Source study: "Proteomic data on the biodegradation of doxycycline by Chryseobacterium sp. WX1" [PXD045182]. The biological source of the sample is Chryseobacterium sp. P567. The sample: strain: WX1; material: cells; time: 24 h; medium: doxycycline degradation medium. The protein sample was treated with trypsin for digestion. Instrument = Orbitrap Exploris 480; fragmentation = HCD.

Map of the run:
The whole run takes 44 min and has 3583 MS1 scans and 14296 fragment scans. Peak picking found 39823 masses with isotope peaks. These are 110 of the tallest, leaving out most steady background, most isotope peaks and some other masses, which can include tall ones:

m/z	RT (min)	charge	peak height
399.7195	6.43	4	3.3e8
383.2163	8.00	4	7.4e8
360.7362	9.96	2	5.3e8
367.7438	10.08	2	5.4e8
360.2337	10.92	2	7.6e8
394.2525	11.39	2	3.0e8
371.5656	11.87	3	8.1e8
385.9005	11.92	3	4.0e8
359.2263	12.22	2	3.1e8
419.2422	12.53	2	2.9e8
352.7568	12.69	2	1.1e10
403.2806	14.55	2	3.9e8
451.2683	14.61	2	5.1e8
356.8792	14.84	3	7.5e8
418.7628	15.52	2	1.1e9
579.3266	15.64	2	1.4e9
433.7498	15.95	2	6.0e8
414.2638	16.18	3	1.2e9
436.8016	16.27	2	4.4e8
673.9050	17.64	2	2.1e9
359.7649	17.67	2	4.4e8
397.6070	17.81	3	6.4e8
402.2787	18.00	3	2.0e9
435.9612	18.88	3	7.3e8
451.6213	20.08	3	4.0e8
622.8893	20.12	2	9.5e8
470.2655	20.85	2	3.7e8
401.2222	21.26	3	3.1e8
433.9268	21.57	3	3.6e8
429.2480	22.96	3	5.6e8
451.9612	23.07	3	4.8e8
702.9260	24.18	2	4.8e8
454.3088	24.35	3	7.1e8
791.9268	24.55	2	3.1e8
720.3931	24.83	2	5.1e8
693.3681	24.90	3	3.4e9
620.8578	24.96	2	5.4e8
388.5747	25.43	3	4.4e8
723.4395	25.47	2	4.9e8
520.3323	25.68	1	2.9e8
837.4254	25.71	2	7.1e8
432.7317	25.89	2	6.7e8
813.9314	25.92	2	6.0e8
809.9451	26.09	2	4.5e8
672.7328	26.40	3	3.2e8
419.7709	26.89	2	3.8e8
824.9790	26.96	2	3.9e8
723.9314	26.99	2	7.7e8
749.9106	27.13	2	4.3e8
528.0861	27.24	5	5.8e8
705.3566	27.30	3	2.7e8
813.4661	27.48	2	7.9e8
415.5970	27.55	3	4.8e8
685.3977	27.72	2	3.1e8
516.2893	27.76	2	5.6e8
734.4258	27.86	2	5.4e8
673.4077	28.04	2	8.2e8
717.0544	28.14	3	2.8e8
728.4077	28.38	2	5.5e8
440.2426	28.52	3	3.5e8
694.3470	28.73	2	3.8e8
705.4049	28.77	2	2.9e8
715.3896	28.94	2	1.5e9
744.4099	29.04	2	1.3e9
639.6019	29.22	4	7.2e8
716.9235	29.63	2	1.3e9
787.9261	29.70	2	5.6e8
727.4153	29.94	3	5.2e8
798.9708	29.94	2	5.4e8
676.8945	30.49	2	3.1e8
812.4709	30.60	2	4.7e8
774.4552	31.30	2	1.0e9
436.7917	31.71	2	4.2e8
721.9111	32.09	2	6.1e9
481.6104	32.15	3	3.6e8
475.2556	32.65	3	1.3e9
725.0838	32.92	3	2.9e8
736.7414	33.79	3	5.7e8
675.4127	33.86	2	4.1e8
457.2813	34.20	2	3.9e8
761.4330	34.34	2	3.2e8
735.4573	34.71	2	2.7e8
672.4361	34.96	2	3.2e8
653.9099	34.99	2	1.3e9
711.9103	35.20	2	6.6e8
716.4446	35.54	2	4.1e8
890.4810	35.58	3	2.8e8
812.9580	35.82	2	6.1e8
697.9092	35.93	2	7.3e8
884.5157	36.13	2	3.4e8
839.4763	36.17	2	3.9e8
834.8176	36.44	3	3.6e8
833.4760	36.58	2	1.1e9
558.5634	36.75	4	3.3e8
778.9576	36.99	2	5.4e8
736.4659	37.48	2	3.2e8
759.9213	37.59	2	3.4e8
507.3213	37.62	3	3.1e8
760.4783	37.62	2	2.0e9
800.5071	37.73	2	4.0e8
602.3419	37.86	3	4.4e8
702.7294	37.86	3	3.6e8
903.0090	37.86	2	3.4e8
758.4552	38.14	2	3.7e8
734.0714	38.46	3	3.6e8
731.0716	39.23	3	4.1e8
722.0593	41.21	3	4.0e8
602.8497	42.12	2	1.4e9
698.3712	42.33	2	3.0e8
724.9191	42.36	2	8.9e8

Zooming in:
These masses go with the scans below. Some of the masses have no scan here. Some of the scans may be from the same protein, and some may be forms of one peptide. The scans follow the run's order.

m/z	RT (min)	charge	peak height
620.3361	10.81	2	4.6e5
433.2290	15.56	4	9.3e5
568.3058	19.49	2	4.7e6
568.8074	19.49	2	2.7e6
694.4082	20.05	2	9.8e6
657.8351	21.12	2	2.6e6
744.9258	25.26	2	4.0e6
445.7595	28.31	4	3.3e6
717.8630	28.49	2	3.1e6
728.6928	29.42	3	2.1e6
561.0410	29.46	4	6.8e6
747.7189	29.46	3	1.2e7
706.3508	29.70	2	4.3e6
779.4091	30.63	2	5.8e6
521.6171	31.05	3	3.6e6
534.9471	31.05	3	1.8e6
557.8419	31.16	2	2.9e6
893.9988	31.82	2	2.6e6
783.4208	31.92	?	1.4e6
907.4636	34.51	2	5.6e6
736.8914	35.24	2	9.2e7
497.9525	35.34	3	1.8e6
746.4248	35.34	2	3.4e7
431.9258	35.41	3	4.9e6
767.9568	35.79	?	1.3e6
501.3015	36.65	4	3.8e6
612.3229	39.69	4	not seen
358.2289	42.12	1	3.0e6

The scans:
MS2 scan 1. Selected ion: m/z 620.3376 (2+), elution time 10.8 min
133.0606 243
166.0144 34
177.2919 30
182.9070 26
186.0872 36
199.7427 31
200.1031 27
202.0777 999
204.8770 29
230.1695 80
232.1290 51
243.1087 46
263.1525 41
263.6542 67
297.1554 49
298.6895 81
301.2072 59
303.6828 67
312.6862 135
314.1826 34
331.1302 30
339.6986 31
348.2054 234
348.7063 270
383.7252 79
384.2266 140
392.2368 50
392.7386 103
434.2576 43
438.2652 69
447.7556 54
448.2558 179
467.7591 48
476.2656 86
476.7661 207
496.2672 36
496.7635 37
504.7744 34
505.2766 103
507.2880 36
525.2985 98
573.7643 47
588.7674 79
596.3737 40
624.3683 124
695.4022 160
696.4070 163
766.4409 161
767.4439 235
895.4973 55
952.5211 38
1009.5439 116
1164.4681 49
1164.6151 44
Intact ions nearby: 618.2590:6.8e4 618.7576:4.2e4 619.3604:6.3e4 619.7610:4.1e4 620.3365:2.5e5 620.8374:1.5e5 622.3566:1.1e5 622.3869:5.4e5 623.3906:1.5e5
Call: [TMT6plex]-AHSVAAQGGVN
Estimated probability: 0.99
Protein: succinate dehydrogenase (EU348_04610, A0A411DJG2, Chryseobacterium indologenes)
Peak identities: 133.0606 y1, 230.1695 tag ion, 232.1290 y2, 243.1087 internal QGG, 301.2072 b1, 348.2054 b5^2+, 383.7252 b6^2+, 438.2652 b2, 447.7556 b7^2+, 476.2656 b8^2+, 504.7744 b9^2+, 507.2880 b3-18, 525.2985 b3, 596.3737 a4, 624.3683 b4, 695.4022 b5, 766.4409 b6

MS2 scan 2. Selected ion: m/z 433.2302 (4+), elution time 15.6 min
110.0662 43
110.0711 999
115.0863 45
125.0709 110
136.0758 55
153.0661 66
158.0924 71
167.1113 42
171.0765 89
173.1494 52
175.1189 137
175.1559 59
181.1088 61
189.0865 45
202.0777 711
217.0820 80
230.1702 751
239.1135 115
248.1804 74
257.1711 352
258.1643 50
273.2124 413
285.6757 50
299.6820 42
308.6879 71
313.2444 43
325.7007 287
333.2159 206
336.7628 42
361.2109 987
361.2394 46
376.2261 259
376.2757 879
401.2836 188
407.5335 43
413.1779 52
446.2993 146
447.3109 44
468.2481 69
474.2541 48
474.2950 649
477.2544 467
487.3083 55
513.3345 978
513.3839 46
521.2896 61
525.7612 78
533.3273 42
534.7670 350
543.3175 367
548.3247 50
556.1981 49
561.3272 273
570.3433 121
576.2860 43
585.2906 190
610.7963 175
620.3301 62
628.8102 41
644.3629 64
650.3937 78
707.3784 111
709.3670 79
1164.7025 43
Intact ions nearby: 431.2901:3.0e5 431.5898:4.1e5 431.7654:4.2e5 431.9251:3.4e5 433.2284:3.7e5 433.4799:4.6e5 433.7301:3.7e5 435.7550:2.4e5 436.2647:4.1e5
Call: [TMT6plex]-MLSTDSDTHHK[TMT6plex]
Estimated probability: 0.98
Protein: AraC family transcriptional regulator (EU348_03335, A0A411DIP3, Chryseobacterium indologenes)
Peak identities: 110.0711 H immonium, 171.0765 internal ST-18, 189.0865 internal ST, 217.0820 internal TD, 230.1702 tag ion, 239.1135 internal TH, 257.1711 y2^2+, 325.7007 y3^2+, 333.2159 a1, 361.2109 b1, 376.2261 y4^2+, 376.2757 y1, 446.2993 a2, 468.2481 y6-18^2+, 474.2950 b2, 477.2544 y6^2+, 513.3345 y2, 525.7612 y7-18^2+, 533.3273 a3, 534.7670 y7^2+, 543.3175 b3-18, 561.3272 b3, 576.2860 y8-18^2+, 585.2906 y8^2+, 628.8102 y9^2+, 644.3629 b4-18, 650.3937 y3

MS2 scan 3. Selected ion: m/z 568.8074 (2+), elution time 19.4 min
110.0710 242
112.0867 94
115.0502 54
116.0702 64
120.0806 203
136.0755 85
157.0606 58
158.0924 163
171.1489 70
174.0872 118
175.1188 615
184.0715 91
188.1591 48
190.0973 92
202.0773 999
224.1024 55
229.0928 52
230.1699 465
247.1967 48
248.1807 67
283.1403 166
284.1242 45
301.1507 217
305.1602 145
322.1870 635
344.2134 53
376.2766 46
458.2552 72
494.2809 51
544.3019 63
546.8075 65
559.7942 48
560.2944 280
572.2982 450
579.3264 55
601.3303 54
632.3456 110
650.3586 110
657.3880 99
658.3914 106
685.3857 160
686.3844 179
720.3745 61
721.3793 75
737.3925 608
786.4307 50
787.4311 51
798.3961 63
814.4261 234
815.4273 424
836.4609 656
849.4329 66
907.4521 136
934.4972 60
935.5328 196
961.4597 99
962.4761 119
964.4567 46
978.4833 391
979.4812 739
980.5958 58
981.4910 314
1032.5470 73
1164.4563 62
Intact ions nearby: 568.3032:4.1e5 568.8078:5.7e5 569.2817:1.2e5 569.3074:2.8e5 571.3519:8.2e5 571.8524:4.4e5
Call: [TMT6plex]-NNNIEFR via the M+1 peak
Estimated probability: 0.99
Protein: DNA mismatch repair protein MutL (mutL, A0A411DSD6, Chryseobacterium indologenes)
Peak identities: 112.0867 R-17 immonium, 120.0806 F immonium, 158.0924 y1-17, 175.1188 y1, 230.1699 tag ion, 305.1602 y2-17, 322.1870 y2, 344.2134 b1, 458.2552 b2, 544.3019 a3, 559.7942 p-17^2+, 560.2944 p-17^2+ isotope, 572.2982 b3, 657.3880 a4, 658.3914 a4 isotope, 685.3857 b4, 686.3844 b4 isotope, 786.4307 a5, 787.4311 a5 isotope, 814.4261 b5, 815.4273 b5 isotope

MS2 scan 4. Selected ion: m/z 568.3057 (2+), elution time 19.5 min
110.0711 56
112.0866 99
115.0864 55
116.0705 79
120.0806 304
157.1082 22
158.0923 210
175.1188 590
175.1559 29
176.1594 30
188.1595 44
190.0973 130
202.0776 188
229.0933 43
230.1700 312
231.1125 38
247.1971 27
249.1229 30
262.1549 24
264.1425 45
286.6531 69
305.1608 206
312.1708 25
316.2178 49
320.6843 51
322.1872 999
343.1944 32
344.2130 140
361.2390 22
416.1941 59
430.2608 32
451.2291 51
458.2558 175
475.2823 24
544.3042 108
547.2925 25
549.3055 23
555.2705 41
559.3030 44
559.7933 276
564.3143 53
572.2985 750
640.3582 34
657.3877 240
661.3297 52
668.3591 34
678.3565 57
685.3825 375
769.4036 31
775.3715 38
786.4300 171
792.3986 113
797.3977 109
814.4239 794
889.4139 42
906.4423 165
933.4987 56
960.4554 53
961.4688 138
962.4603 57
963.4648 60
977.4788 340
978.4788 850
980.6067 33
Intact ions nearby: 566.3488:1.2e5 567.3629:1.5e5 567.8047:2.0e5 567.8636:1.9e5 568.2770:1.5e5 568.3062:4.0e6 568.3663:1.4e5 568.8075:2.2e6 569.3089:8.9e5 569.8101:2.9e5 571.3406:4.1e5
Call: [TMT6plex]-NNNIEFR
Estimated probability: 0.95
Protein: DNA mismatch repair protein MutL (mutL, A0A411DSD6, Chryseobacterium indologenes)
Peak identities: 112.0866 R-17 immonium, 120.0806 F immonium, 157.1082 y1-18, 158.0923 y1-17, 175.1188 y1, 229.0933 internal NN, 230.1700 tag ion, 305.1608 y2-17, 316.2178 a1, 322.1872 y2, 344.2130 b1, 430.2608 a2, 451.2291 y3, 458.2558 b2, 544.3042 a3, 547.2925 y4-17, 555.2705 b3-17, 559.3030 p-18^2+, 559.7933 p-17^2+, 564.3143 y4, 572.2985 b3, 657.3877 a4, 661.3297 y5-17, 668.3591 b4-17, 678.3565 y5, 685.3825 b4, 775.3715 y6-17, 786.4300 a5, 792.3986 y6, 797.3977 b5-17, 814.4239 b5

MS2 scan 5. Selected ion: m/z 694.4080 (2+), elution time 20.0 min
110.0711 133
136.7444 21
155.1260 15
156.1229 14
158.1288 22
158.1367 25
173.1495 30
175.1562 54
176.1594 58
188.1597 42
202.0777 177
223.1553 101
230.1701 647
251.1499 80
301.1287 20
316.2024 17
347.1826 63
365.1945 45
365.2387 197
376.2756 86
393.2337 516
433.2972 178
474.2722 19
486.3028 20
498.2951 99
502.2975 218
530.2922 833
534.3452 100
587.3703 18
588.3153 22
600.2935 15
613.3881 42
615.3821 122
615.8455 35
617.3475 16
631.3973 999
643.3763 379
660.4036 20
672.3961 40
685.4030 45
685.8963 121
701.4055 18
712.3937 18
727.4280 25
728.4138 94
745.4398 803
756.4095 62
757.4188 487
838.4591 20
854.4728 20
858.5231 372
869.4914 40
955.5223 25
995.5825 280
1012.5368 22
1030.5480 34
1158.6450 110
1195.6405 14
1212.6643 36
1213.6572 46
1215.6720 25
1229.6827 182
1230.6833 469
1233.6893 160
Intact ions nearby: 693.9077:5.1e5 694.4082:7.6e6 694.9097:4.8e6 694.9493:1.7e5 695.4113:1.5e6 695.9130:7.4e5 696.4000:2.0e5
Call: [TMT6plex]-YHINPTGK[TMT6plex]
Estimated probability: 0.99
Protein: S-adenosylmethionine synthase (metK, A0A411DNV9, Chryseobacterium indologenes)
Peak identities: 110.0711 H immonium, 223.1553 internal HI-28, 230.1701 tag ion, 251.1499 internal HI, 316.2024 y4^2+, 365.1945 internal HIN, 365.2387 a1, 376.2756 y1, 393.2337 b1, 433.2972 y2, 498.2951 y7^2+, 502.2975 a2, 530.2922 b2, 534.3452 y3, 613.3881 y4-18, 615.3821 a3, 631.3973 y4, 643.3763 b3, 685.4030 p-18^2+, 685.8963 p-17^2+, 727.4280 y5-18, 728.4138 y5-17, 745.4398 y5, 757.4188 b4, 854.4728 b5, 858.5231 y6, 955.5223 b6, 995.5825 y7, 1012.5368 b7

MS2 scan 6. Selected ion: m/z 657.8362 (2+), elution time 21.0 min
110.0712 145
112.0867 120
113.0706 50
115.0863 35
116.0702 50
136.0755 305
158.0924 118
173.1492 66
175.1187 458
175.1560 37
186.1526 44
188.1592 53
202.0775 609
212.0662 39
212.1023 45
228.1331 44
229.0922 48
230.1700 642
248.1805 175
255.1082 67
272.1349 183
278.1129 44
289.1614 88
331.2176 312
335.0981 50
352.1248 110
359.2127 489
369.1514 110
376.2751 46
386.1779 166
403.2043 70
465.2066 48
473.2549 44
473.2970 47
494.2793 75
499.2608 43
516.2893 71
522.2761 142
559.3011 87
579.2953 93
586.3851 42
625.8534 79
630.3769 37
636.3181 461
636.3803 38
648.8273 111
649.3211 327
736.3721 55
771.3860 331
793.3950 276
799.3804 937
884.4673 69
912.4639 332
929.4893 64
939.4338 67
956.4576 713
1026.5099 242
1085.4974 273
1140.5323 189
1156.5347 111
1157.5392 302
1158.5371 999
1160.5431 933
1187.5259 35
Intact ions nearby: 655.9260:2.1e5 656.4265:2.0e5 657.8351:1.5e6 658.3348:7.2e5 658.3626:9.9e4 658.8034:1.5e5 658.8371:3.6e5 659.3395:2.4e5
Call: [TMT6plex]-EYGGYLNNR
Estimated probability: 0.99
Protein: succinate dehydrogenase (EU348_04610, A0A411DJG2, Chryseobacterium indologenes)
Peak identities: 112.0867 R-17 immonium, 136.0755 Y immonium, 158.0924 y1-17, 175.1187 y1, 228.1331 internal LN, 229.0922 internal NN, 230.1700 tag ion, 272.1349 y2-17, 278.1129 internal YGG, 289.1614 y2, 331.2176 a1, 359.2127 b1, 386.1779 y3-17, 403.2043 y3, 494.2793 a2, 499.2608 y4-17, 516.2893 y4, 522.2761 b2, 579.2953 b3, 636.3181 b4, 648.8273 p-18^2+, 649.3211 p-17^2+, 736.3721 y6, 771.3860 a5, 793.3950 y7, 799.3804 b5, 884.4673 a6, 912.4639 b6, 939.4338 y8-17, 956.4576 y8, 1026.5099 b7

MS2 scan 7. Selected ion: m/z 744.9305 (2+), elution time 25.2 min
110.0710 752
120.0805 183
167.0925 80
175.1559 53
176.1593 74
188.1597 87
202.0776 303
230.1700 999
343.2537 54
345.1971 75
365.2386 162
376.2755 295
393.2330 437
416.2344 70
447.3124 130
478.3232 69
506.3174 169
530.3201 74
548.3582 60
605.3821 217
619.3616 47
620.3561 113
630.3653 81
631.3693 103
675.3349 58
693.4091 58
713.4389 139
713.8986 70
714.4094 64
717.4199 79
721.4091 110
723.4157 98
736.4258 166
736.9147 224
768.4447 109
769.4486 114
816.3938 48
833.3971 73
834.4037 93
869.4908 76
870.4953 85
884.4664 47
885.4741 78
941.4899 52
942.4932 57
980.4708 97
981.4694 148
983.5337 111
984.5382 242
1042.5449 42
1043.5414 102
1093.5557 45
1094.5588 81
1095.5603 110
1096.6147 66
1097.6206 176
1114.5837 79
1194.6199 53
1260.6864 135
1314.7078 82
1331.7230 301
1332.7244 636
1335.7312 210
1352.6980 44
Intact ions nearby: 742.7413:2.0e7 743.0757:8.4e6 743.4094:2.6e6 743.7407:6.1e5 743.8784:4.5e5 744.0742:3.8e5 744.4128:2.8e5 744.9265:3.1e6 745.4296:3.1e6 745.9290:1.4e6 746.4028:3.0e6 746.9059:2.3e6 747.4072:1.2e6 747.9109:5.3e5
Call: [TMT6plex]-YINTYGTAK[TMT6plex]
Estimated probability: 0.90
Protein: S-adenosylmethionine synthase (metK, A0A411DNV9, Chryseobacterium indologenes)
Peak identities: 230.1700 tag ion, 365.2386 a1, 376.2755 y1, 393.2330 b1, 447.3124 y2, 478.3232 a2, 506.3174 b2, 548.3582 y3, 605.3821 y4, 620.3561 b3, 693.4091 a4, 721.4091 b4, 768.4447 y5, 869.4908 y6, 884.4664 b5, 941.4899 b6, 942.4932 b6 isotope, 983.5337 y7, 1042.5449 b7, 1095.5603 b8-18, 1096.6147 y8

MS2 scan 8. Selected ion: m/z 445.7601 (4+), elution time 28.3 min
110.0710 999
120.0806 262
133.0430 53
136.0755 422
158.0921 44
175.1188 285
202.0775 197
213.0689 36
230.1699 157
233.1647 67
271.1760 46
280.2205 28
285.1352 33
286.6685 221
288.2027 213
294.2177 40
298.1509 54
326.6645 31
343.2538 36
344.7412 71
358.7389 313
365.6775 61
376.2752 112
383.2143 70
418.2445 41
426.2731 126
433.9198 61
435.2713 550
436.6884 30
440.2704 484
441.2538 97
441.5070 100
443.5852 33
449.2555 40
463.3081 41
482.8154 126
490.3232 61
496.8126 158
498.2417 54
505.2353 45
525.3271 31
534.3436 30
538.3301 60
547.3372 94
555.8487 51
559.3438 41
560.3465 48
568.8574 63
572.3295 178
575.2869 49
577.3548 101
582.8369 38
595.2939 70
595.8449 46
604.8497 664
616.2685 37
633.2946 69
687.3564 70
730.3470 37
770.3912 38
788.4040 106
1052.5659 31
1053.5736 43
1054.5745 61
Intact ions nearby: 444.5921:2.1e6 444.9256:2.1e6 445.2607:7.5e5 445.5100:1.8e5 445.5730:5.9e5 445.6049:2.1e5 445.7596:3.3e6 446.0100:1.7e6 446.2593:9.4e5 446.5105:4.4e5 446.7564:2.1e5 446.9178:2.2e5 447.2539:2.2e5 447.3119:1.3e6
Call: [TMT6plex]-K[TMT6plex]EYITDHFIR
Estimated probability: 0.99
Protein: Siderophore-interacting protein (EU348_09345, A0A411DLY3, Chryseobacterium indologenes)
Peak identities: 110.0710 H immonium, 120.0806 F immonium, 136.0755 Y immonium, 158.0921 y1-17, 175.1188 y1, 230.1699 tag ion, 271.1760 y2-17, 285.1352 internal HF, 286.6685 y4^2+, 288.2027 y2, 294.2177 b1^2+, 358.7389 b2^2+, 418.2445 y3-17, 435.2713 y3, 440.2704 b3^2+, 441.2538 p-18^4+, 441.5070 p-17^4+, 449.2555 b7^3+, 496.8126 b4^2+, 538.3301 b5-18^2+, 547.3372 b5^2+, 572.3295 y4, 595.8449 b6-18^2+, 604.8497 b6^2+, 687.3564 y5, 770.3912 y6-18, 788.4040 y6

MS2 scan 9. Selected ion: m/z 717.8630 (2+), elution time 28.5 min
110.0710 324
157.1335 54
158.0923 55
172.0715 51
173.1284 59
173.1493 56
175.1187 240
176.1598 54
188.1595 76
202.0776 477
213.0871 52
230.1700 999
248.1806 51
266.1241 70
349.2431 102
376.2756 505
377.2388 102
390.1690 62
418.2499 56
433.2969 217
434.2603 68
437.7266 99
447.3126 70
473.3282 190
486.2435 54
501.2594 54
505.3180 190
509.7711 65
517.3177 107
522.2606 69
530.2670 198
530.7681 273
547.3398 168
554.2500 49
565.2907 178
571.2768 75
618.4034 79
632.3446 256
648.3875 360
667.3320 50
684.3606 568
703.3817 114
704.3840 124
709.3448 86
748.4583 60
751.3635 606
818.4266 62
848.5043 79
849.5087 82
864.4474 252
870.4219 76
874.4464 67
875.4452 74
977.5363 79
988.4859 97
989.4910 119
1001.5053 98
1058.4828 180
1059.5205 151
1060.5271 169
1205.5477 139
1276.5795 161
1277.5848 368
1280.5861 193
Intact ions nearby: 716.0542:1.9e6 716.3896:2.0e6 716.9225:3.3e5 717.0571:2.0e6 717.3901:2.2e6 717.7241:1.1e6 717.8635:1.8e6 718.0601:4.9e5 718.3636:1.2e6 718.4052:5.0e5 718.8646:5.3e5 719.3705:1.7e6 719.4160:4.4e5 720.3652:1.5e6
Call: [TMT6plex]-FGMADLHQMR
Estimated probability: 0.95
Protein: Transcription-repair-coupling factor (mfd, A0A411DR78, Chryseobacterium indologenes)
Peak identities: 110.0710 H immonium, 158.0923 y1-17, 175.1187 y1, 230.1700 tag ion, 349.2431 a1, 377.2388 b1, 434.2603 b2, 501.2594 b7^2+, 554.2500 y4-17, 571.2768 y4, 667.3320 y5-17, 684.3606 y5, 709.3448 p-17^2+, 751.3635 b5, 864.4474 b6, 870.4219 y7, 1001.5053 b7, 1058.4828 y9

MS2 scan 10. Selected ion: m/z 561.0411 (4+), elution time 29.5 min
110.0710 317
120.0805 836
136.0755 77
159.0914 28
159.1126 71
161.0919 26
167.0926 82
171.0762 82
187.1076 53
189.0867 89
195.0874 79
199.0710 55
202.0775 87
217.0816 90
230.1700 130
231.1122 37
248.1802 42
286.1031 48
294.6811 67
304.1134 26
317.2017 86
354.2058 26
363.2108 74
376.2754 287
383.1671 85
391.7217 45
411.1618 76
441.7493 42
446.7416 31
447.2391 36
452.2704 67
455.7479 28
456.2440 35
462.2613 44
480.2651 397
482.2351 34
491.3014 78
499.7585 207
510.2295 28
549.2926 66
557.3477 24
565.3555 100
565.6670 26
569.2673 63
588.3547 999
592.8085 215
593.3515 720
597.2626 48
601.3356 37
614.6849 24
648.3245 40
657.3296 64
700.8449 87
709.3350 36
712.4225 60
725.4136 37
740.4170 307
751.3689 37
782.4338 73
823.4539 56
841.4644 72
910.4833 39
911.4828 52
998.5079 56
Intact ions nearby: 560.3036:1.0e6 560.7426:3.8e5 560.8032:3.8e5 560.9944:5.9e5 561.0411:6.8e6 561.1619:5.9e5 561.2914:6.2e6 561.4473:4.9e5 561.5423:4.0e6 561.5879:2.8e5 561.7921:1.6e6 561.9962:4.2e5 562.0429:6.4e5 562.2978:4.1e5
Call: [TMT6plex]-SYLFTSESVSEGHPDK[TMT6plex]
Estimated probability: 0.99
Protein: S-adenosylmethionine synthase (metK, A0A411DNV9, Chryseobacterium indologenes)
Peak identities: 110.0710 H immonium, 120.0805 F immonium, 136.0755 Y immonium, 159.1126 internal SV-28, 161.0919 internal TS-28, 167.0926 internal GH-28, 171.0762 internal TS-18, 187.1076 internal SV, 189.0867 internal TS, 195.0874 internal GH, 199.0710 internal SE-18, 217.0816 internal SE, 230.1700 tag ion, 286.1031 internal SES-18, 294.6811 y3^2+, 304.1134 internal SES, 317.2017 b1, 354.2058 y4-18^2+, 363.2108 y4^2+, 376.2754 y1, 391.7217 y5^2+, 411.1618 internal SEGH, 447.2391 y6-18^2+, 452.2704 a2, 456.2440 y6^2+, 480.2651 b2, 491.3014 y2, 499.7585 y7^2+, 549.2926 y8^2+, 565.3555 a3, 588.3547 y3, 592.8085 y9^2+, 593.3515 b3, 648.3245 y10-18^2+, 657.3296 y10^2+, 700.8449 y11^2+, 712.4225 a4, 725.4136 y4, 740.4170 b4, 751.3689 y12^2+, 782.4338 y5, 823.4539 b5-18, 841.4644 b5, 910.4833 b6-18, 911.4828 y6, 998.5079 y7

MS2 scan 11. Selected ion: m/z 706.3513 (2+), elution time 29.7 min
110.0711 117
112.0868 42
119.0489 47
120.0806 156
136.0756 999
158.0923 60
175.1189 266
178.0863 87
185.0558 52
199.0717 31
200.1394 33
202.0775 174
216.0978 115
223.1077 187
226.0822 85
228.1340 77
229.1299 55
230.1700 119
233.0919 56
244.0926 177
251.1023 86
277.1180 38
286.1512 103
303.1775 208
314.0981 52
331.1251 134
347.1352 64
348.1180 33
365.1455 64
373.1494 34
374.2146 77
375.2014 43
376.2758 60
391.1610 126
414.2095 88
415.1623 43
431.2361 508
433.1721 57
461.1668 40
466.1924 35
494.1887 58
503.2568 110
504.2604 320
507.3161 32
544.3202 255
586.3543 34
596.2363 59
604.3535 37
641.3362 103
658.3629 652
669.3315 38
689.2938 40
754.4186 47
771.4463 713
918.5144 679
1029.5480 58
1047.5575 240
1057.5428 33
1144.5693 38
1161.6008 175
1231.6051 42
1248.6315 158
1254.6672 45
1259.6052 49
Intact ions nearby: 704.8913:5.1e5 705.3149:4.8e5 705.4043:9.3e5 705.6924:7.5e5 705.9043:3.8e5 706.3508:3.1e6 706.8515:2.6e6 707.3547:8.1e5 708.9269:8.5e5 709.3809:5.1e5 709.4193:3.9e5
Call: YSNEFLNIGAGAR
Estimated probability: 0.99
Protein: Uncharacterized protein (EG352_18305, A0A1Z3W814, Chryseobacterium indologenes)
Peak identities: 112.0868 R-17 immonium, 120.0806 F immonium, 136.0756 Y immonium, 158.0923 y1-17, 175.1189 y1, 200.1394 internal LN-28, 216.0978 internal NE-28, 223.1077 a2, 226.0822 internal NE-18, 228.1340 internal LN, 229.1299 y2-17, 233.0919 b2-18, 244.0926 internal NE, 251.1023 b2, 277.1180 internal EF, 286.1512 y3-17, 303.1775 y3, 331.1251 internal SNE, 347.1352 b3-18, 348.1180 b3-17, 365.1455 b3, 373.1494 internal NEF-18, 374.2146 y4, 375.2014 internal FLN, 391.1610 internal NEF, 414.2095 y5-17, 431.2361 y5, 466.1924 a4, 494.1887 b4, 544.3202 y6, 641.3362 y7-17, 658.3629 y7, 754.4186 y8-17, 771.4463 y8, 918.5144 y9, 1029.5480 y10-18, 1047.5575 y10, 1144.5693 y11-17, 1161.6008 y11, 1231.6051 y12-17, 1248.6315 y12

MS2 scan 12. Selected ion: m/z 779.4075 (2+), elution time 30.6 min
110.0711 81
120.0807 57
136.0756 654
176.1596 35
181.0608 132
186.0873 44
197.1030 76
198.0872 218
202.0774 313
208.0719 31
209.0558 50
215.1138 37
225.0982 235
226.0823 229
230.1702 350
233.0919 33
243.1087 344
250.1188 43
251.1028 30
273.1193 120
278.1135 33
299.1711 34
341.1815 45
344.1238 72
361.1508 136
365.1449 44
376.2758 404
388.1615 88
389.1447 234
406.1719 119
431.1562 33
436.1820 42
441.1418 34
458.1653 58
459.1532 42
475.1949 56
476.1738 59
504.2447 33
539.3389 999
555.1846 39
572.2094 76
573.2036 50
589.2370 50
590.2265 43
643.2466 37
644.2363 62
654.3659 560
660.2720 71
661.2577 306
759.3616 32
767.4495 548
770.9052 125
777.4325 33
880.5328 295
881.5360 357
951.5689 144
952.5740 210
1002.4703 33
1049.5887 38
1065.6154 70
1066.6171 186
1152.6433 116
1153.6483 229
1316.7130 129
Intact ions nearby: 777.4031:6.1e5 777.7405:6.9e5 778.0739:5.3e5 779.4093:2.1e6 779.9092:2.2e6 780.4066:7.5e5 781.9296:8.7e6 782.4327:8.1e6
Call: QNYSNALLDYK[TMT6plex]
Estimated probability: 0.99
Protein: TolC family protein (EU348_15825, A0A411DQF6, Chryseobacterium indologenes)
Peak identities: 136.0756 Y immonium, 186.0873 internal NA, 215.1138 a2, 225.0982 b2-18, 226.0823 b2-17, 230.1702 tag ion, 233.0919 internal YS-18, 243.1087 b2, 250.1188 internal NY-28, 251.1028 internal YS, 273.1193 internal SNA, 278.1135 internal NY, 299.1711 internal NAL, 365.1449 internal NYS, 376.2758 y1, 388.1615 b3-18, 389.1447 b3-17, 406.1719 b3, 436.1820 internal YSNA, 475.1949 b4-18, 476.1738 b4-17, 539.3389 y2, 589.2370 b5-18, 654.3659 y3, 660.2720 b6-18, 661.2577 b6-17, 767.4495 y4, 880.5328 y5, 951.5689 y6, 1065.6154 y7, 1152.6433 y8

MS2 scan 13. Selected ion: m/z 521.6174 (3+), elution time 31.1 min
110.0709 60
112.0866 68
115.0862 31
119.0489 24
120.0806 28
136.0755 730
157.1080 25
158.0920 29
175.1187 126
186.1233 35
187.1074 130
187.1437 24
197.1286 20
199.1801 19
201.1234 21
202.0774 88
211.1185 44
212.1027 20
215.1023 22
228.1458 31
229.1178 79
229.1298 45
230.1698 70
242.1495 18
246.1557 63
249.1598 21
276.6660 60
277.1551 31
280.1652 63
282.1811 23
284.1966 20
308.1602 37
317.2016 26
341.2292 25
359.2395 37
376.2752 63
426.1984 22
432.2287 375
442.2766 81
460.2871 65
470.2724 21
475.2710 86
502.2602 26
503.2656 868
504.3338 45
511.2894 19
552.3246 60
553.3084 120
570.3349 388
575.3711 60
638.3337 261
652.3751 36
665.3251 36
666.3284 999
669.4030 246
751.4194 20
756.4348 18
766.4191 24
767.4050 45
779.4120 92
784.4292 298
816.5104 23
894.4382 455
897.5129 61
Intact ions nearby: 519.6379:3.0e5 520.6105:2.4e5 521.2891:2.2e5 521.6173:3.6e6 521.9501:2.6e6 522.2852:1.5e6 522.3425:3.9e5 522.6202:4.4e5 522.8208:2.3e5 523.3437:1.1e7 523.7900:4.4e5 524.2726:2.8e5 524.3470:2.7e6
Call: [TMT6plex]-SDAYLDVQT[Dehydrated]IAR
Estimated probability: 0.80
Runners-up: anything else (confidence 0.20)
Protein: S-adenosylmethionine synthase (metK, A0A411DNV9, Chryseobacterium indologenes), if the peptide is right
Peak identities: 112.0866 R-17 immonium, 136.0755 Y immonium, 157.1080 y1-18, 158.0920 y1-17, 175.1187 y1, 187.1074 internal DV-28, 197.1286 internal T[Dehydrated]I, 201.1234 internal LD-28, 212.1027 internal QT[Dehydrated], 215.1023 internal DV, 228.1458 y2-18, 229.1178 internal LD, 229.1298 y2-17, 230.1698 tag ion, 246.1557 y2, 276.6660 y5-18^2+, 277.1551 y5-17^2+, 317.2016 b1, 341.2292 y3-18, 359.2395 y3, 426.1984 internal DVQT[Dehydrated], 432.2287 b2, 442.2766 y4, 475.2710 a3, 503.2656 b3, 552.3246 y5-18, 553.3084 y5-17, 570.3349 y5, 638.3337 a4, 652.3751 y6-17, 666.3284 b4, 669.4030 y6, 751.4194 a5, 766.4191 y7-18, 767.4050 y7-17, 779.4120 b5, 784.4292 y7, 894.4382 b6, 897.5129 y8

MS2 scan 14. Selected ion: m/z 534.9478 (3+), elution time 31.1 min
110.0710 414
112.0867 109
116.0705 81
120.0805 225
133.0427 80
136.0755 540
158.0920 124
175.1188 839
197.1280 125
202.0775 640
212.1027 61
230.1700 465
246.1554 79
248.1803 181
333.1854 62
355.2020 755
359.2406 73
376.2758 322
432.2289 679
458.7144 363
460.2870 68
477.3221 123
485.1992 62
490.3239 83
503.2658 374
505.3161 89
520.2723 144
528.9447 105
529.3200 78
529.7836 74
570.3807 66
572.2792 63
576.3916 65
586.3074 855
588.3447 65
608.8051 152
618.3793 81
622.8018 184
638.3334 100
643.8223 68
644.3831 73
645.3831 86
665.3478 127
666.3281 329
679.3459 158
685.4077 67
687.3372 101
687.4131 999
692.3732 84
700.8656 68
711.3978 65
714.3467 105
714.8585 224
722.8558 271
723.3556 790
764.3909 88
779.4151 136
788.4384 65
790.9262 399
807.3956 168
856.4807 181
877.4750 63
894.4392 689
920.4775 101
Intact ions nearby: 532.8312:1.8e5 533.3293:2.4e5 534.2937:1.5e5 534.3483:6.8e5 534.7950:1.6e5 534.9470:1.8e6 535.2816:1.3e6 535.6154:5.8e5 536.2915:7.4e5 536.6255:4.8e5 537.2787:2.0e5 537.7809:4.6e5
Call: [TMT6plex]-SDAYLDVQTIAR and a sodium ion in place of a proton (+21.982 Da), position not fixed by the fragments
Estimated probability: 0.90
Protein: S-adenosylmethionine synthase (metK, A0A411DNV9, Chryseobacterium indologenes)
Peak identities: 112.0867 R-17 immonium, 136.0755 Y immonium, 158.0920 y1-17, 175.1188 y1, 230.1700 tag ion, 246.1554 y2, 359.2406 y3, 432.2289 b2, 460.2870 y4, 485.1992 internal AYLD[Cation:Na], 503.2658 b3, 528.9447 p-18^3+, 586.3074 y10^2+, 588.3447 y5, 638.3334 a4, 643.8223 y11^2+, 666.3281 b4, 687.4131 y6, 779.4151 b5, 807.3956 y7-17, 920.4775 y8-17

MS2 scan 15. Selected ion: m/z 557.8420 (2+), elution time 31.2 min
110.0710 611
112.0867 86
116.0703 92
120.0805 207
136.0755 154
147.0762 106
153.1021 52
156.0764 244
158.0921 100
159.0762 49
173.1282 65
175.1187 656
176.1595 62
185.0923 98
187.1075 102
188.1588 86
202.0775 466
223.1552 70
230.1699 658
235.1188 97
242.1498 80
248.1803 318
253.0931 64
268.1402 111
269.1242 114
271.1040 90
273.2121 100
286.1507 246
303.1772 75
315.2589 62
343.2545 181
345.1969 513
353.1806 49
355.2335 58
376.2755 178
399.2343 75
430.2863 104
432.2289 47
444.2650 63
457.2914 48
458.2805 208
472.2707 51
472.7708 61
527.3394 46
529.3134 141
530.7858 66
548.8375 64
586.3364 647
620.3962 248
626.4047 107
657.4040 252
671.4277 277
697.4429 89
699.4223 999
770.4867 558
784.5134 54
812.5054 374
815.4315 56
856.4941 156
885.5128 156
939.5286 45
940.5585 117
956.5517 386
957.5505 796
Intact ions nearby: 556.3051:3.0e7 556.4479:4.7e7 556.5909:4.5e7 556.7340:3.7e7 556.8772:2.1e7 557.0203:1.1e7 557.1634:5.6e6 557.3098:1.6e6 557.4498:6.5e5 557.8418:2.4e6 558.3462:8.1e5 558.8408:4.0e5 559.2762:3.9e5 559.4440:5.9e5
Call: [TMT6plex]-DIAGLIQR
Estimated probability: 0.99
Protein: Transcription-repair-coupling factor (mfd, A0A411DR78, Chryseobacterium indologenes)
Peak identities: 112.0867 R-17 immonium, 158.0921 y1-17, 175.1187 y1, 230.1699 tag ion, 242.1498 internal IQ, 286.1507 y2-17, 303.1772 y2, 345.1969 b1, 355.2335 internal LIQ, 399.2343 y3-17, 430.2863 a2, 458.2805 b2, 529.3134 b3, 548.8375 p-18^2+, 586.3364 b4, 657.4040 y6, 671.4277 a5, 699.4223 b5, 770.4867 y7, 784.5134 a6, 812.5054 b6, 940.5585 b7

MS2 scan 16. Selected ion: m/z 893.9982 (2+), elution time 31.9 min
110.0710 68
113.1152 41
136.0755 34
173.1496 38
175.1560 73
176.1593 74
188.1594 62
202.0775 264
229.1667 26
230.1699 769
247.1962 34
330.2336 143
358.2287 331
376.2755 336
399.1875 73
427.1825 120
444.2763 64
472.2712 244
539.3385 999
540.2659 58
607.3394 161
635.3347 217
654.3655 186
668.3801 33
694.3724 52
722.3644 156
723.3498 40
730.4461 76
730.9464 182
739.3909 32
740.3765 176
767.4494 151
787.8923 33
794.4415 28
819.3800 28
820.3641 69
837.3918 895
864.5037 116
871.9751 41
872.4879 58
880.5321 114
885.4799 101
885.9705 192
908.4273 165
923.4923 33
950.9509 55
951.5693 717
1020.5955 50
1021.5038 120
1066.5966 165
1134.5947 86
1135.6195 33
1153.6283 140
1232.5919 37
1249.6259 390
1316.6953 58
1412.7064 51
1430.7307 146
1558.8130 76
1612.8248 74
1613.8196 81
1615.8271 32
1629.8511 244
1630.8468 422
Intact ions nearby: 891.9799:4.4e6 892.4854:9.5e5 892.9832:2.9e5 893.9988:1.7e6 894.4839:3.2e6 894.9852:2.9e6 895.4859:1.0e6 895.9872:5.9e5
Against scan 12, the neutral mass is about 229.18 Da heavier. Recurring here: scan 12's y1, y2, y3, y4, y5 and y6.
Call: [TMT6plex]-QNYSNALLDYK[TMT6plex]
Estimated probability: 0.90
Protein: TolC family protein (EU348_15825, A0A411DQF6, Chryseobacterium indologenes)
Peak identities: 136.0755 Y immonium, 230.1699 tag ion, 330.2336 a1, 358.2287 b1, 376.2755 y1, 444.2763 a2, 472.2712 b2, 539.3385 y2, 607.3394 a3, 635.3347 b3, 654.3655 y3, 694.3724 a4, 722.3644 b4, 767.4494 y4, 819.3800 b5-17, 880.5321 y5, 885.4799 p-17^2+, 951.5693 y6, 1135.6195 y8-17

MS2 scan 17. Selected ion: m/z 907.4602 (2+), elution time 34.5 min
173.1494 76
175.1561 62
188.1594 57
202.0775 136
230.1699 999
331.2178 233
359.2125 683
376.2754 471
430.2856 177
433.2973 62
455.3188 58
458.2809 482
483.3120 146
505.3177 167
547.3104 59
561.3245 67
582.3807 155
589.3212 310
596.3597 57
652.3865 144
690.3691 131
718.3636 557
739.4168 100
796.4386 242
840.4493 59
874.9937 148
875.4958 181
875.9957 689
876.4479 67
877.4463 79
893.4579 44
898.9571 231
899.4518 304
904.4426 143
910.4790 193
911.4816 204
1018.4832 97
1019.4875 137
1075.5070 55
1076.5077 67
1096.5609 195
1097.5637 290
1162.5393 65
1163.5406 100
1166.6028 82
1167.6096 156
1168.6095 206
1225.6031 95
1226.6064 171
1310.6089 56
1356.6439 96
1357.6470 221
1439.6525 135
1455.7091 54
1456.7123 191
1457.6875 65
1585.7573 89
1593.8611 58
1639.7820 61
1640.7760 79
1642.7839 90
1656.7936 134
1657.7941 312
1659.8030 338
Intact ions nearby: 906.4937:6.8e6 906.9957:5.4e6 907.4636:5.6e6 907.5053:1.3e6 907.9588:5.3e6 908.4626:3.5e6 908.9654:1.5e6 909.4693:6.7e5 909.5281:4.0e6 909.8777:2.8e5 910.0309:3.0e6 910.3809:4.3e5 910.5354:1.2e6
Call: [TMT6plex]-EVMEWNGSFEK[TMT6plex]
Estimated probability: 0.99
Protein: SRPBCC domain-containing protein (EU348_09800, A0A411DM67, Chryseobacterium indologenes)
Peak identities: 230.1699 tag ion, 331.2178 a1, 359.2125 b1, 376.2754 y1, 430.2856 a2, 458.2809 b2, 505.3177 y2, 561.3245 a3, 589.3212 b3, 652.3865 y3, 690.3691 a4, 718.3636 b4, 739.4168 y4, 796.4386 y5, 876.4479 a5, 893.4579 y6-17, 898.9571 p-17^2+, 899.4518 p-17^2+ isotope, 904.4426 b5, 910.4790 y6, 911.4816 y6 isotope, 1018.4832 b6, 1075.5070 b7, 1076.5077 b7 isotope, 1096.5609 y7, 1162.5393 b8, 1225.6031 y8, 1356.6439 y9, 1455.7091 y10

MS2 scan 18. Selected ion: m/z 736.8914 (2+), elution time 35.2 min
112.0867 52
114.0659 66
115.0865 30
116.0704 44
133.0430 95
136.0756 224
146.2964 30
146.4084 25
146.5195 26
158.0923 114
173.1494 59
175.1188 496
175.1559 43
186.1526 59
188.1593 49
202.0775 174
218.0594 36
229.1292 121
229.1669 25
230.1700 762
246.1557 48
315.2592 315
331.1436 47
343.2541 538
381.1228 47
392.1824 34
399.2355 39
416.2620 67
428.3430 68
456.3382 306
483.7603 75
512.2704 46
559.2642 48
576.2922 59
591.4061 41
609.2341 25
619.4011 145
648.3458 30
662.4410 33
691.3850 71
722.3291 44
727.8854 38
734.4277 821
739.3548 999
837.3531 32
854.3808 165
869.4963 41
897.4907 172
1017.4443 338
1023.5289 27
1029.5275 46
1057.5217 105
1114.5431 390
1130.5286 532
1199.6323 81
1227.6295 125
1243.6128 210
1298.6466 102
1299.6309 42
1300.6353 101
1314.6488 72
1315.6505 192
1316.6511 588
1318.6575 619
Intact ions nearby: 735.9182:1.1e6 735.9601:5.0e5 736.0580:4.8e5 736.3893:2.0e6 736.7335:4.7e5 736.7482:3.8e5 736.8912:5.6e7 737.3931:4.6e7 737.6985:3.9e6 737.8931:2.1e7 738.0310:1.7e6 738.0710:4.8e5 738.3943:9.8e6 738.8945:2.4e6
Call: [TMT6plex]-LLYDYC[Carbamidomethyl]GLAR
Estimated probability: 0.99
Protein: succinate dehydrogenase (EU348_04610, A0A411DJG2, Chryseobacterium indologenes)
Peak identities: 112.0867 R-17 immonium, 133.0430 C(cam) immonium, 136.0756 Y immonium, 158.0923 y1-17, 175.1188 y1, 218.0594 internal C[Carbamidomethyl]G, 229.1292 y2-17, 230.1700 tag ion, 246.1557 y2, 315.2592 a1, 331.1436 internal C[Carbamidomethyl]GL, 343.2541 b1, 381.1228 internal YC[Carbamidomethyl]G, 392.1824 internal LYD, 399.2355 y4-17, 416.2620 y4, 428.3430 a2, 456.3382 b2, 559.2642 y5-17, 576.2922 y5, 591.4061 a3, 619.4011 b3, 722.3291 y6-17, 727.8854 p-18^2+, 734.4277 b4, 739.3548 y6, 837.3531 y7-17, 854.3808 y7, 869.4963 a5, 897.4907 b5, 1017.4443 y8, 1029.5275 a6, 1057.5217 b6, 1114.5431 b7, 1130.5286 y9, 1199.6323 a8, 1227.6295 b8

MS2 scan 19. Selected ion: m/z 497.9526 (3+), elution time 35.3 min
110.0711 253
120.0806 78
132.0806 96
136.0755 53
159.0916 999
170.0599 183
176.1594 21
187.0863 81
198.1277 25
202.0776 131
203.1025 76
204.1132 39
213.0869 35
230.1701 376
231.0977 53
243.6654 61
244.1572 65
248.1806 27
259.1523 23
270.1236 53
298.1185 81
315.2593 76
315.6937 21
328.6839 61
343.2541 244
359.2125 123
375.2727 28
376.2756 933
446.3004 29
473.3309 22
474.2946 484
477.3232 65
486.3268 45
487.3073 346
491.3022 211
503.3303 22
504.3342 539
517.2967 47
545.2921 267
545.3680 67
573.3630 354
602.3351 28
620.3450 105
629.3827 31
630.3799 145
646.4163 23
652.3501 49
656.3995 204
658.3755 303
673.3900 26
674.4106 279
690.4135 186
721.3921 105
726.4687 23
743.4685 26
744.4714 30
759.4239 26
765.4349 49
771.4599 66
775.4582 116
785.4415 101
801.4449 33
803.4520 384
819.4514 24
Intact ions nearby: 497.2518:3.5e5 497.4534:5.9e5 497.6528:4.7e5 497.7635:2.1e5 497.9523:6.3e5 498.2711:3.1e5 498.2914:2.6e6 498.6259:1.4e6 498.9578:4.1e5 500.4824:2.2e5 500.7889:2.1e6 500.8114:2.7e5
Call: [TMT6plex]-EWLLTEDK[TMT6plex]
Estimated probability: 0.99
Protein: TonB C-terminal domain-containing protein (EU348_18690, A0A411DRZ0, Chryseobacterium indologenes)
Peak identities: 159.0916 W immonium, 230.1701 tag ion, 359.2125 b1, 376.2756 y1, 491.3022 y2, 517.2967 a2, 545.2921 b2, 602.3351 y3-18, 620.3450 y3, 630.3799 a3, 658.3755 b3, 721.3921 y4, 743.4685 a4, 771.4599 b4

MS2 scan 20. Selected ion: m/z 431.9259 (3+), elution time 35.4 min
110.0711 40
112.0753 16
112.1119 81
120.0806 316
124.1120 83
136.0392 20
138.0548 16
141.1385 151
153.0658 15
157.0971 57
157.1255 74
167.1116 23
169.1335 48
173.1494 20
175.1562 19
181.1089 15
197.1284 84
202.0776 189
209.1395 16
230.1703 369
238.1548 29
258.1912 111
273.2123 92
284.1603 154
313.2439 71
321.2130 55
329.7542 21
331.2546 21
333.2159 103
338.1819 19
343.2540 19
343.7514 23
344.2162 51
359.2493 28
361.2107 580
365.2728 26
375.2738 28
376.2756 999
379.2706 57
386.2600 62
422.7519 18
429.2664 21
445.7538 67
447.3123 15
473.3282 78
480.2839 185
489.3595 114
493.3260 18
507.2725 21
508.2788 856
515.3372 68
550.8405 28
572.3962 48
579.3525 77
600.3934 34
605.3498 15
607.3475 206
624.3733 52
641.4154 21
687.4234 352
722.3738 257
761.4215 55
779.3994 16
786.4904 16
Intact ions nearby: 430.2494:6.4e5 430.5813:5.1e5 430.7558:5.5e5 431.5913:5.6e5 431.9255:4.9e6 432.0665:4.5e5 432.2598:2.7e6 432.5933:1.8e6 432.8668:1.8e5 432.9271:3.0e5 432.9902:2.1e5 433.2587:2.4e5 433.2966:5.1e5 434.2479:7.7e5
Call: [TMT6plex]-MFVDT[Dehydrated]LK[TMT6plex]
Estimated probability: 0.90
Protein: succinate dehydrogenase (EU348_04610, A0A411DJG2, Chryseobacterium indologenes)
Peak identities: 120.0806 F immonium, 169.1335 internal T[Dehydrated]L-28, 197.1284 internal T[Dehydrated]L, 230.1703 tag ion, 333.2159 a1, 344.2162 y4^2+, 359.2493 y1-17, 361.2107 b1, 376.2756 y1, 480.2839 a2, 489.3595 y2, 508.2788 b2, 572.3962 y3, 579.3525 a3, 607.3475 b3, 687.4234 y4, 722.3738 b4, 786.4904 y5

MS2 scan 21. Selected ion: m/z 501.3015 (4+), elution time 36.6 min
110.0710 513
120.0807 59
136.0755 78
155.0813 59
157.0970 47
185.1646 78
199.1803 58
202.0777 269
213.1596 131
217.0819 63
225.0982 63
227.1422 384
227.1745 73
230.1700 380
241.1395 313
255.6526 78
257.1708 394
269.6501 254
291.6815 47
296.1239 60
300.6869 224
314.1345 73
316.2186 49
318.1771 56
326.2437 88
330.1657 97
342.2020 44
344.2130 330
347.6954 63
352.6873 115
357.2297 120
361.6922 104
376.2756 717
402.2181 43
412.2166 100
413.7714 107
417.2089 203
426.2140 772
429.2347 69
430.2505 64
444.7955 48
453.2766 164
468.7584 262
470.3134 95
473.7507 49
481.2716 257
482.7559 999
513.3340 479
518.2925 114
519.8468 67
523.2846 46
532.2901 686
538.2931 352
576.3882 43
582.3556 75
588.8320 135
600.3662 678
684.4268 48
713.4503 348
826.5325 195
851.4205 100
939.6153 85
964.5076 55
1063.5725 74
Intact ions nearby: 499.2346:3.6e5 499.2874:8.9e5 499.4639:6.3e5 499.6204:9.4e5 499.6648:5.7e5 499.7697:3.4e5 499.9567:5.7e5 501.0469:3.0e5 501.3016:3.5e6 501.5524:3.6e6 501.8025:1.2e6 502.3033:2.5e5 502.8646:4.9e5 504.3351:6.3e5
Call: [TMT6plex]-NHGPSEIVILLSHK[TMT6plex]
Estimated probability: 0.99
Protein: Bestrophin (EU348_18810, A0A411DRY5, Chryseobacterium indologenes)
Peak identities: 110.0710 H immonium, 155.0813 internal GP, 185.1646 internal IV-28, 199.1803 internal IL-28, 213.1596 internal IV, 217.0819 internal SE, 225.0982 internal SH, 227.1745 internal IL, 230.1700 tag ion, 241.1395 b2^2+, 257.1708 y2^2+, 269.6501 b3^2+, 291.6815 y3-18^2+, 296.1239 internal PSE-18, 300.6869 y3^2+, 314.1345 internal PSE, 316.2186 a1, 318.1771 b4^2+, 326.2437 internal IVI, 330.1657 internal SEI, 342.2020 internal EIV, 344.2130 b1, 352.6873 b5-18^2+, 357.2297 y4^2+, 361.6922 b5^2+, 376.2756 y1, 413.7714 y5^2+, 417.2089 b6-18^2+, 426.2140 b6^2+, 429.2347 internal SEIV, 453.2766 a2, 470.3134 y6^2+, 473.7507 b7-18^2+, 481.2716 b2, 482.7559 b7^2+, 513.3340 y2, 519.8468 y7^2+, 523.2846 b8-18^2+, 532.2901 b8^2+, 538.2931 b3, 576.3882 y8^2+, 582.3556 y3-18, 588.8320 b9^2+, 600.3662 y3, 684.4268 y10^2+, 713.4503 y4, 826.5325 y5, 851.4205 b6, 939.6153 y6, 964.5076 b7, 1063.5725 b8

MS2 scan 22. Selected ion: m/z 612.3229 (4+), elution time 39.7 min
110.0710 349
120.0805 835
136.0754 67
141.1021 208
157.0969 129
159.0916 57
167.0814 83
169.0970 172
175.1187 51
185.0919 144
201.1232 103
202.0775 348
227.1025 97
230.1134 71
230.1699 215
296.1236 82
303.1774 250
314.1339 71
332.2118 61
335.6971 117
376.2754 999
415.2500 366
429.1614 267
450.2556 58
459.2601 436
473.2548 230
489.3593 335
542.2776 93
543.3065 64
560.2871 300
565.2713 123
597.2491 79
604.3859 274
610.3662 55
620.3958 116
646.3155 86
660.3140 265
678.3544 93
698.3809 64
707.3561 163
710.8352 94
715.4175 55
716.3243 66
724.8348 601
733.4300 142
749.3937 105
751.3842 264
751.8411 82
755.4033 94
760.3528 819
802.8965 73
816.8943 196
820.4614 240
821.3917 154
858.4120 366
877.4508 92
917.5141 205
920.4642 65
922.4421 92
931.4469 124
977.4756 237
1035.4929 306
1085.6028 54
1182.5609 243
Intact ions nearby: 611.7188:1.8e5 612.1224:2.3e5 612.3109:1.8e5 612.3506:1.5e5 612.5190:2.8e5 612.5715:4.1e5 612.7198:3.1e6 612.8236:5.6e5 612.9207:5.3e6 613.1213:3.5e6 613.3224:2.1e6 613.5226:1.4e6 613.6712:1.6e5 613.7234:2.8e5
Call: [TMT6plex]-GQPWGSTASVQLQQAIFDQR
Estimated probability: 0.90
Protein: TolC family protein (EU348_15825, A0A411DQF6, Chryseobacterium indologenes)
Peak identities: 120.0805 F immonium, 159.0916 W immonium, 175.1187 y1, 230.1699 tag ion, 303.1774 y2, 415.2500 b2, 565.2713 y4, 678.3544 y5, 698.3809 b4, 749.3937 y6, 755.4033 b5, 877.4508 y7

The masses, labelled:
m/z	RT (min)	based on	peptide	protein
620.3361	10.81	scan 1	[TMT6plex]-AHSVAAQGGVN	succinate dehydrogenase (A0A411DJG2)
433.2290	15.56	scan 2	[TMT6plex]-MLSTDSDTHHK[TMT6plex]	AraC family transcriptional regulator (A0A411DIP3)
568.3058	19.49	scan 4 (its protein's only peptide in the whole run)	[TMT6plex]-NNNIEFR	mutL (rests on one peptide)
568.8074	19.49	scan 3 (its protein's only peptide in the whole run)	[TMT6plex]-NNNIEFR via the M+1 peak	mutL (rests on one peptide)
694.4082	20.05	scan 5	[TMT6plex]-YHINPTGK[TMT6plex]	metK
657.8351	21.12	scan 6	[TMT6plex]-EYGGYLNNR	succinate dehydrogenase (A0A411DJG2)
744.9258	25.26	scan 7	[TMT6plex]-YINTYGTAK[TMT6plex]	metK
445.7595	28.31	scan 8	[TMT6plex]-K[TMT6plex]EYITDHFIR	Siderophore-interacting protein (A0A411DLY3)
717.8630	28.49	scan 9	[TMT6plex]-FGMADLHQMR	mfd
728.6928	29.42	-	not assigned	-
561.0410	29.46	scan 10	[TMT6plex]-SYLFTSESVSEGHPDK[TMT6plex]	metK
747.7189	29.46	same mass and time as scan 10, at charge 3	[TMT6plex]-SYLFTSESVSEGHPDK[TMT6plex]	metK
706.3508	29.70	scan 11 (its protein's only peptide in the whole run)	YSNEFLNIGAGAR	Uncharacterized protein (A0A1Z3W814) (rests on one peptide)
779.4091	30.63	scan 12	QNYSNALLDYK[TMT6plex]	TolC family protein (A0A411DQF6)
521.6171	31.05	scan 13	[TMT6plex]-SDAYLDVQT[Dehydrated]IAR (uncertain)	metK, if the peptide is right
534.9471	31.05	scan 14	[TMT6plex]-SDAYLDVQTIAR + a sodium ion in place of a proton (+21.982 Da) (site open)	metK
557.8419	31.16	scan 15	[TMT6plex]-DIAGLIQR	mfd
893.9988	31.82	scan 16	[TMT6plex]-QNYSNALLDYK[TMT6plex]	TolC family protein (A0A411DQF6)
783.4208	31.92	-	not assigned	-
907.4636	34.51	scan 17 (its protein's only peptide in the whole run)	[TMT6plex]-EVMEWNGSFEK[TMT6plex]	SRPBCC domain-containing protein (A0A411DM67) (rests on one peptide)
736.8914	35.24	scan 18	[TMT6plex]-LLYDYC[Carbamidomethyl]GLAR	succinate dehydrogenase (A0A411DJG2)
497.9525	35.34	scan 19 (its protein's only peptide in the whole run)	[TMT6plex]-EWLLTEDK[TMT6plex]	TonB C-terminal domain-containing protein (A0A411DRZ0) (rests on one peptide)
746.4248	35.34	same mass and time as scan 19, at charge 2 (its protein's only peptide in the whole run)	[TMT6plex]-EWLLTEDK[TMT6plex]	TonB C-terminal domain-containing protein (A0A411DRZ0) (rests on one peptide)
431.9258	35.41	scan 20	[TMT6plex]-MFVDT[Dehydrated]LK[TMT6plex]	succinate dehydrogenase (A0A411DJG2)
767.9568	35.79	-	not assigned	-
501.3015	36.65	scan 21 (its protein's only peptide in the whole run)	[TMT6plex]-NHGPSEIVILLSHK[TMT6plex]	Bestrophin (A0A411DRY5) (rests on one peptide)
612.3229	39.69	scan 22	[TMT6plex]-GQPWGSTASVQLQQAIFDQR	TolC family protein (A0A411DQF6)
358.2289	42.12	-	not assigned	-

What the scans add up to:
- Scans 1, 6, 18 and 20: 4 peptides of succinate dehydrogenase (EU348_04610, A0A411DJG2, Chryseobacterium indologenes). These scans cover residues 71-81, 96-102, 137-145 and 509-518 of its 638 residues.
- Scans 5, 7, 10 and 14: 4 peptides of S-adenosylmethionine synthase (metK, A0A411DNV9, Chryseobacterium indologenes). These scans cover residues 2-17, 58-69, 242-249 and 331-339 of its 426 residues. Scan 13 may belong here too.
- Scans 9 and 15: 2 peptides of Transcription-repair-coupling factor (mfd, A0A411DR78, Chryseobacterium indologenes). These scans cover residues 782-789 and 849-858 of its 1122 residues.
- Scans 12, 16 and 22: 2 peptides of TolC family protein (EU348_15825, A0A411DQF6, Chryseobacterium indologenes). These scans cover residues 103-122 and 421-431 of its 450 residues.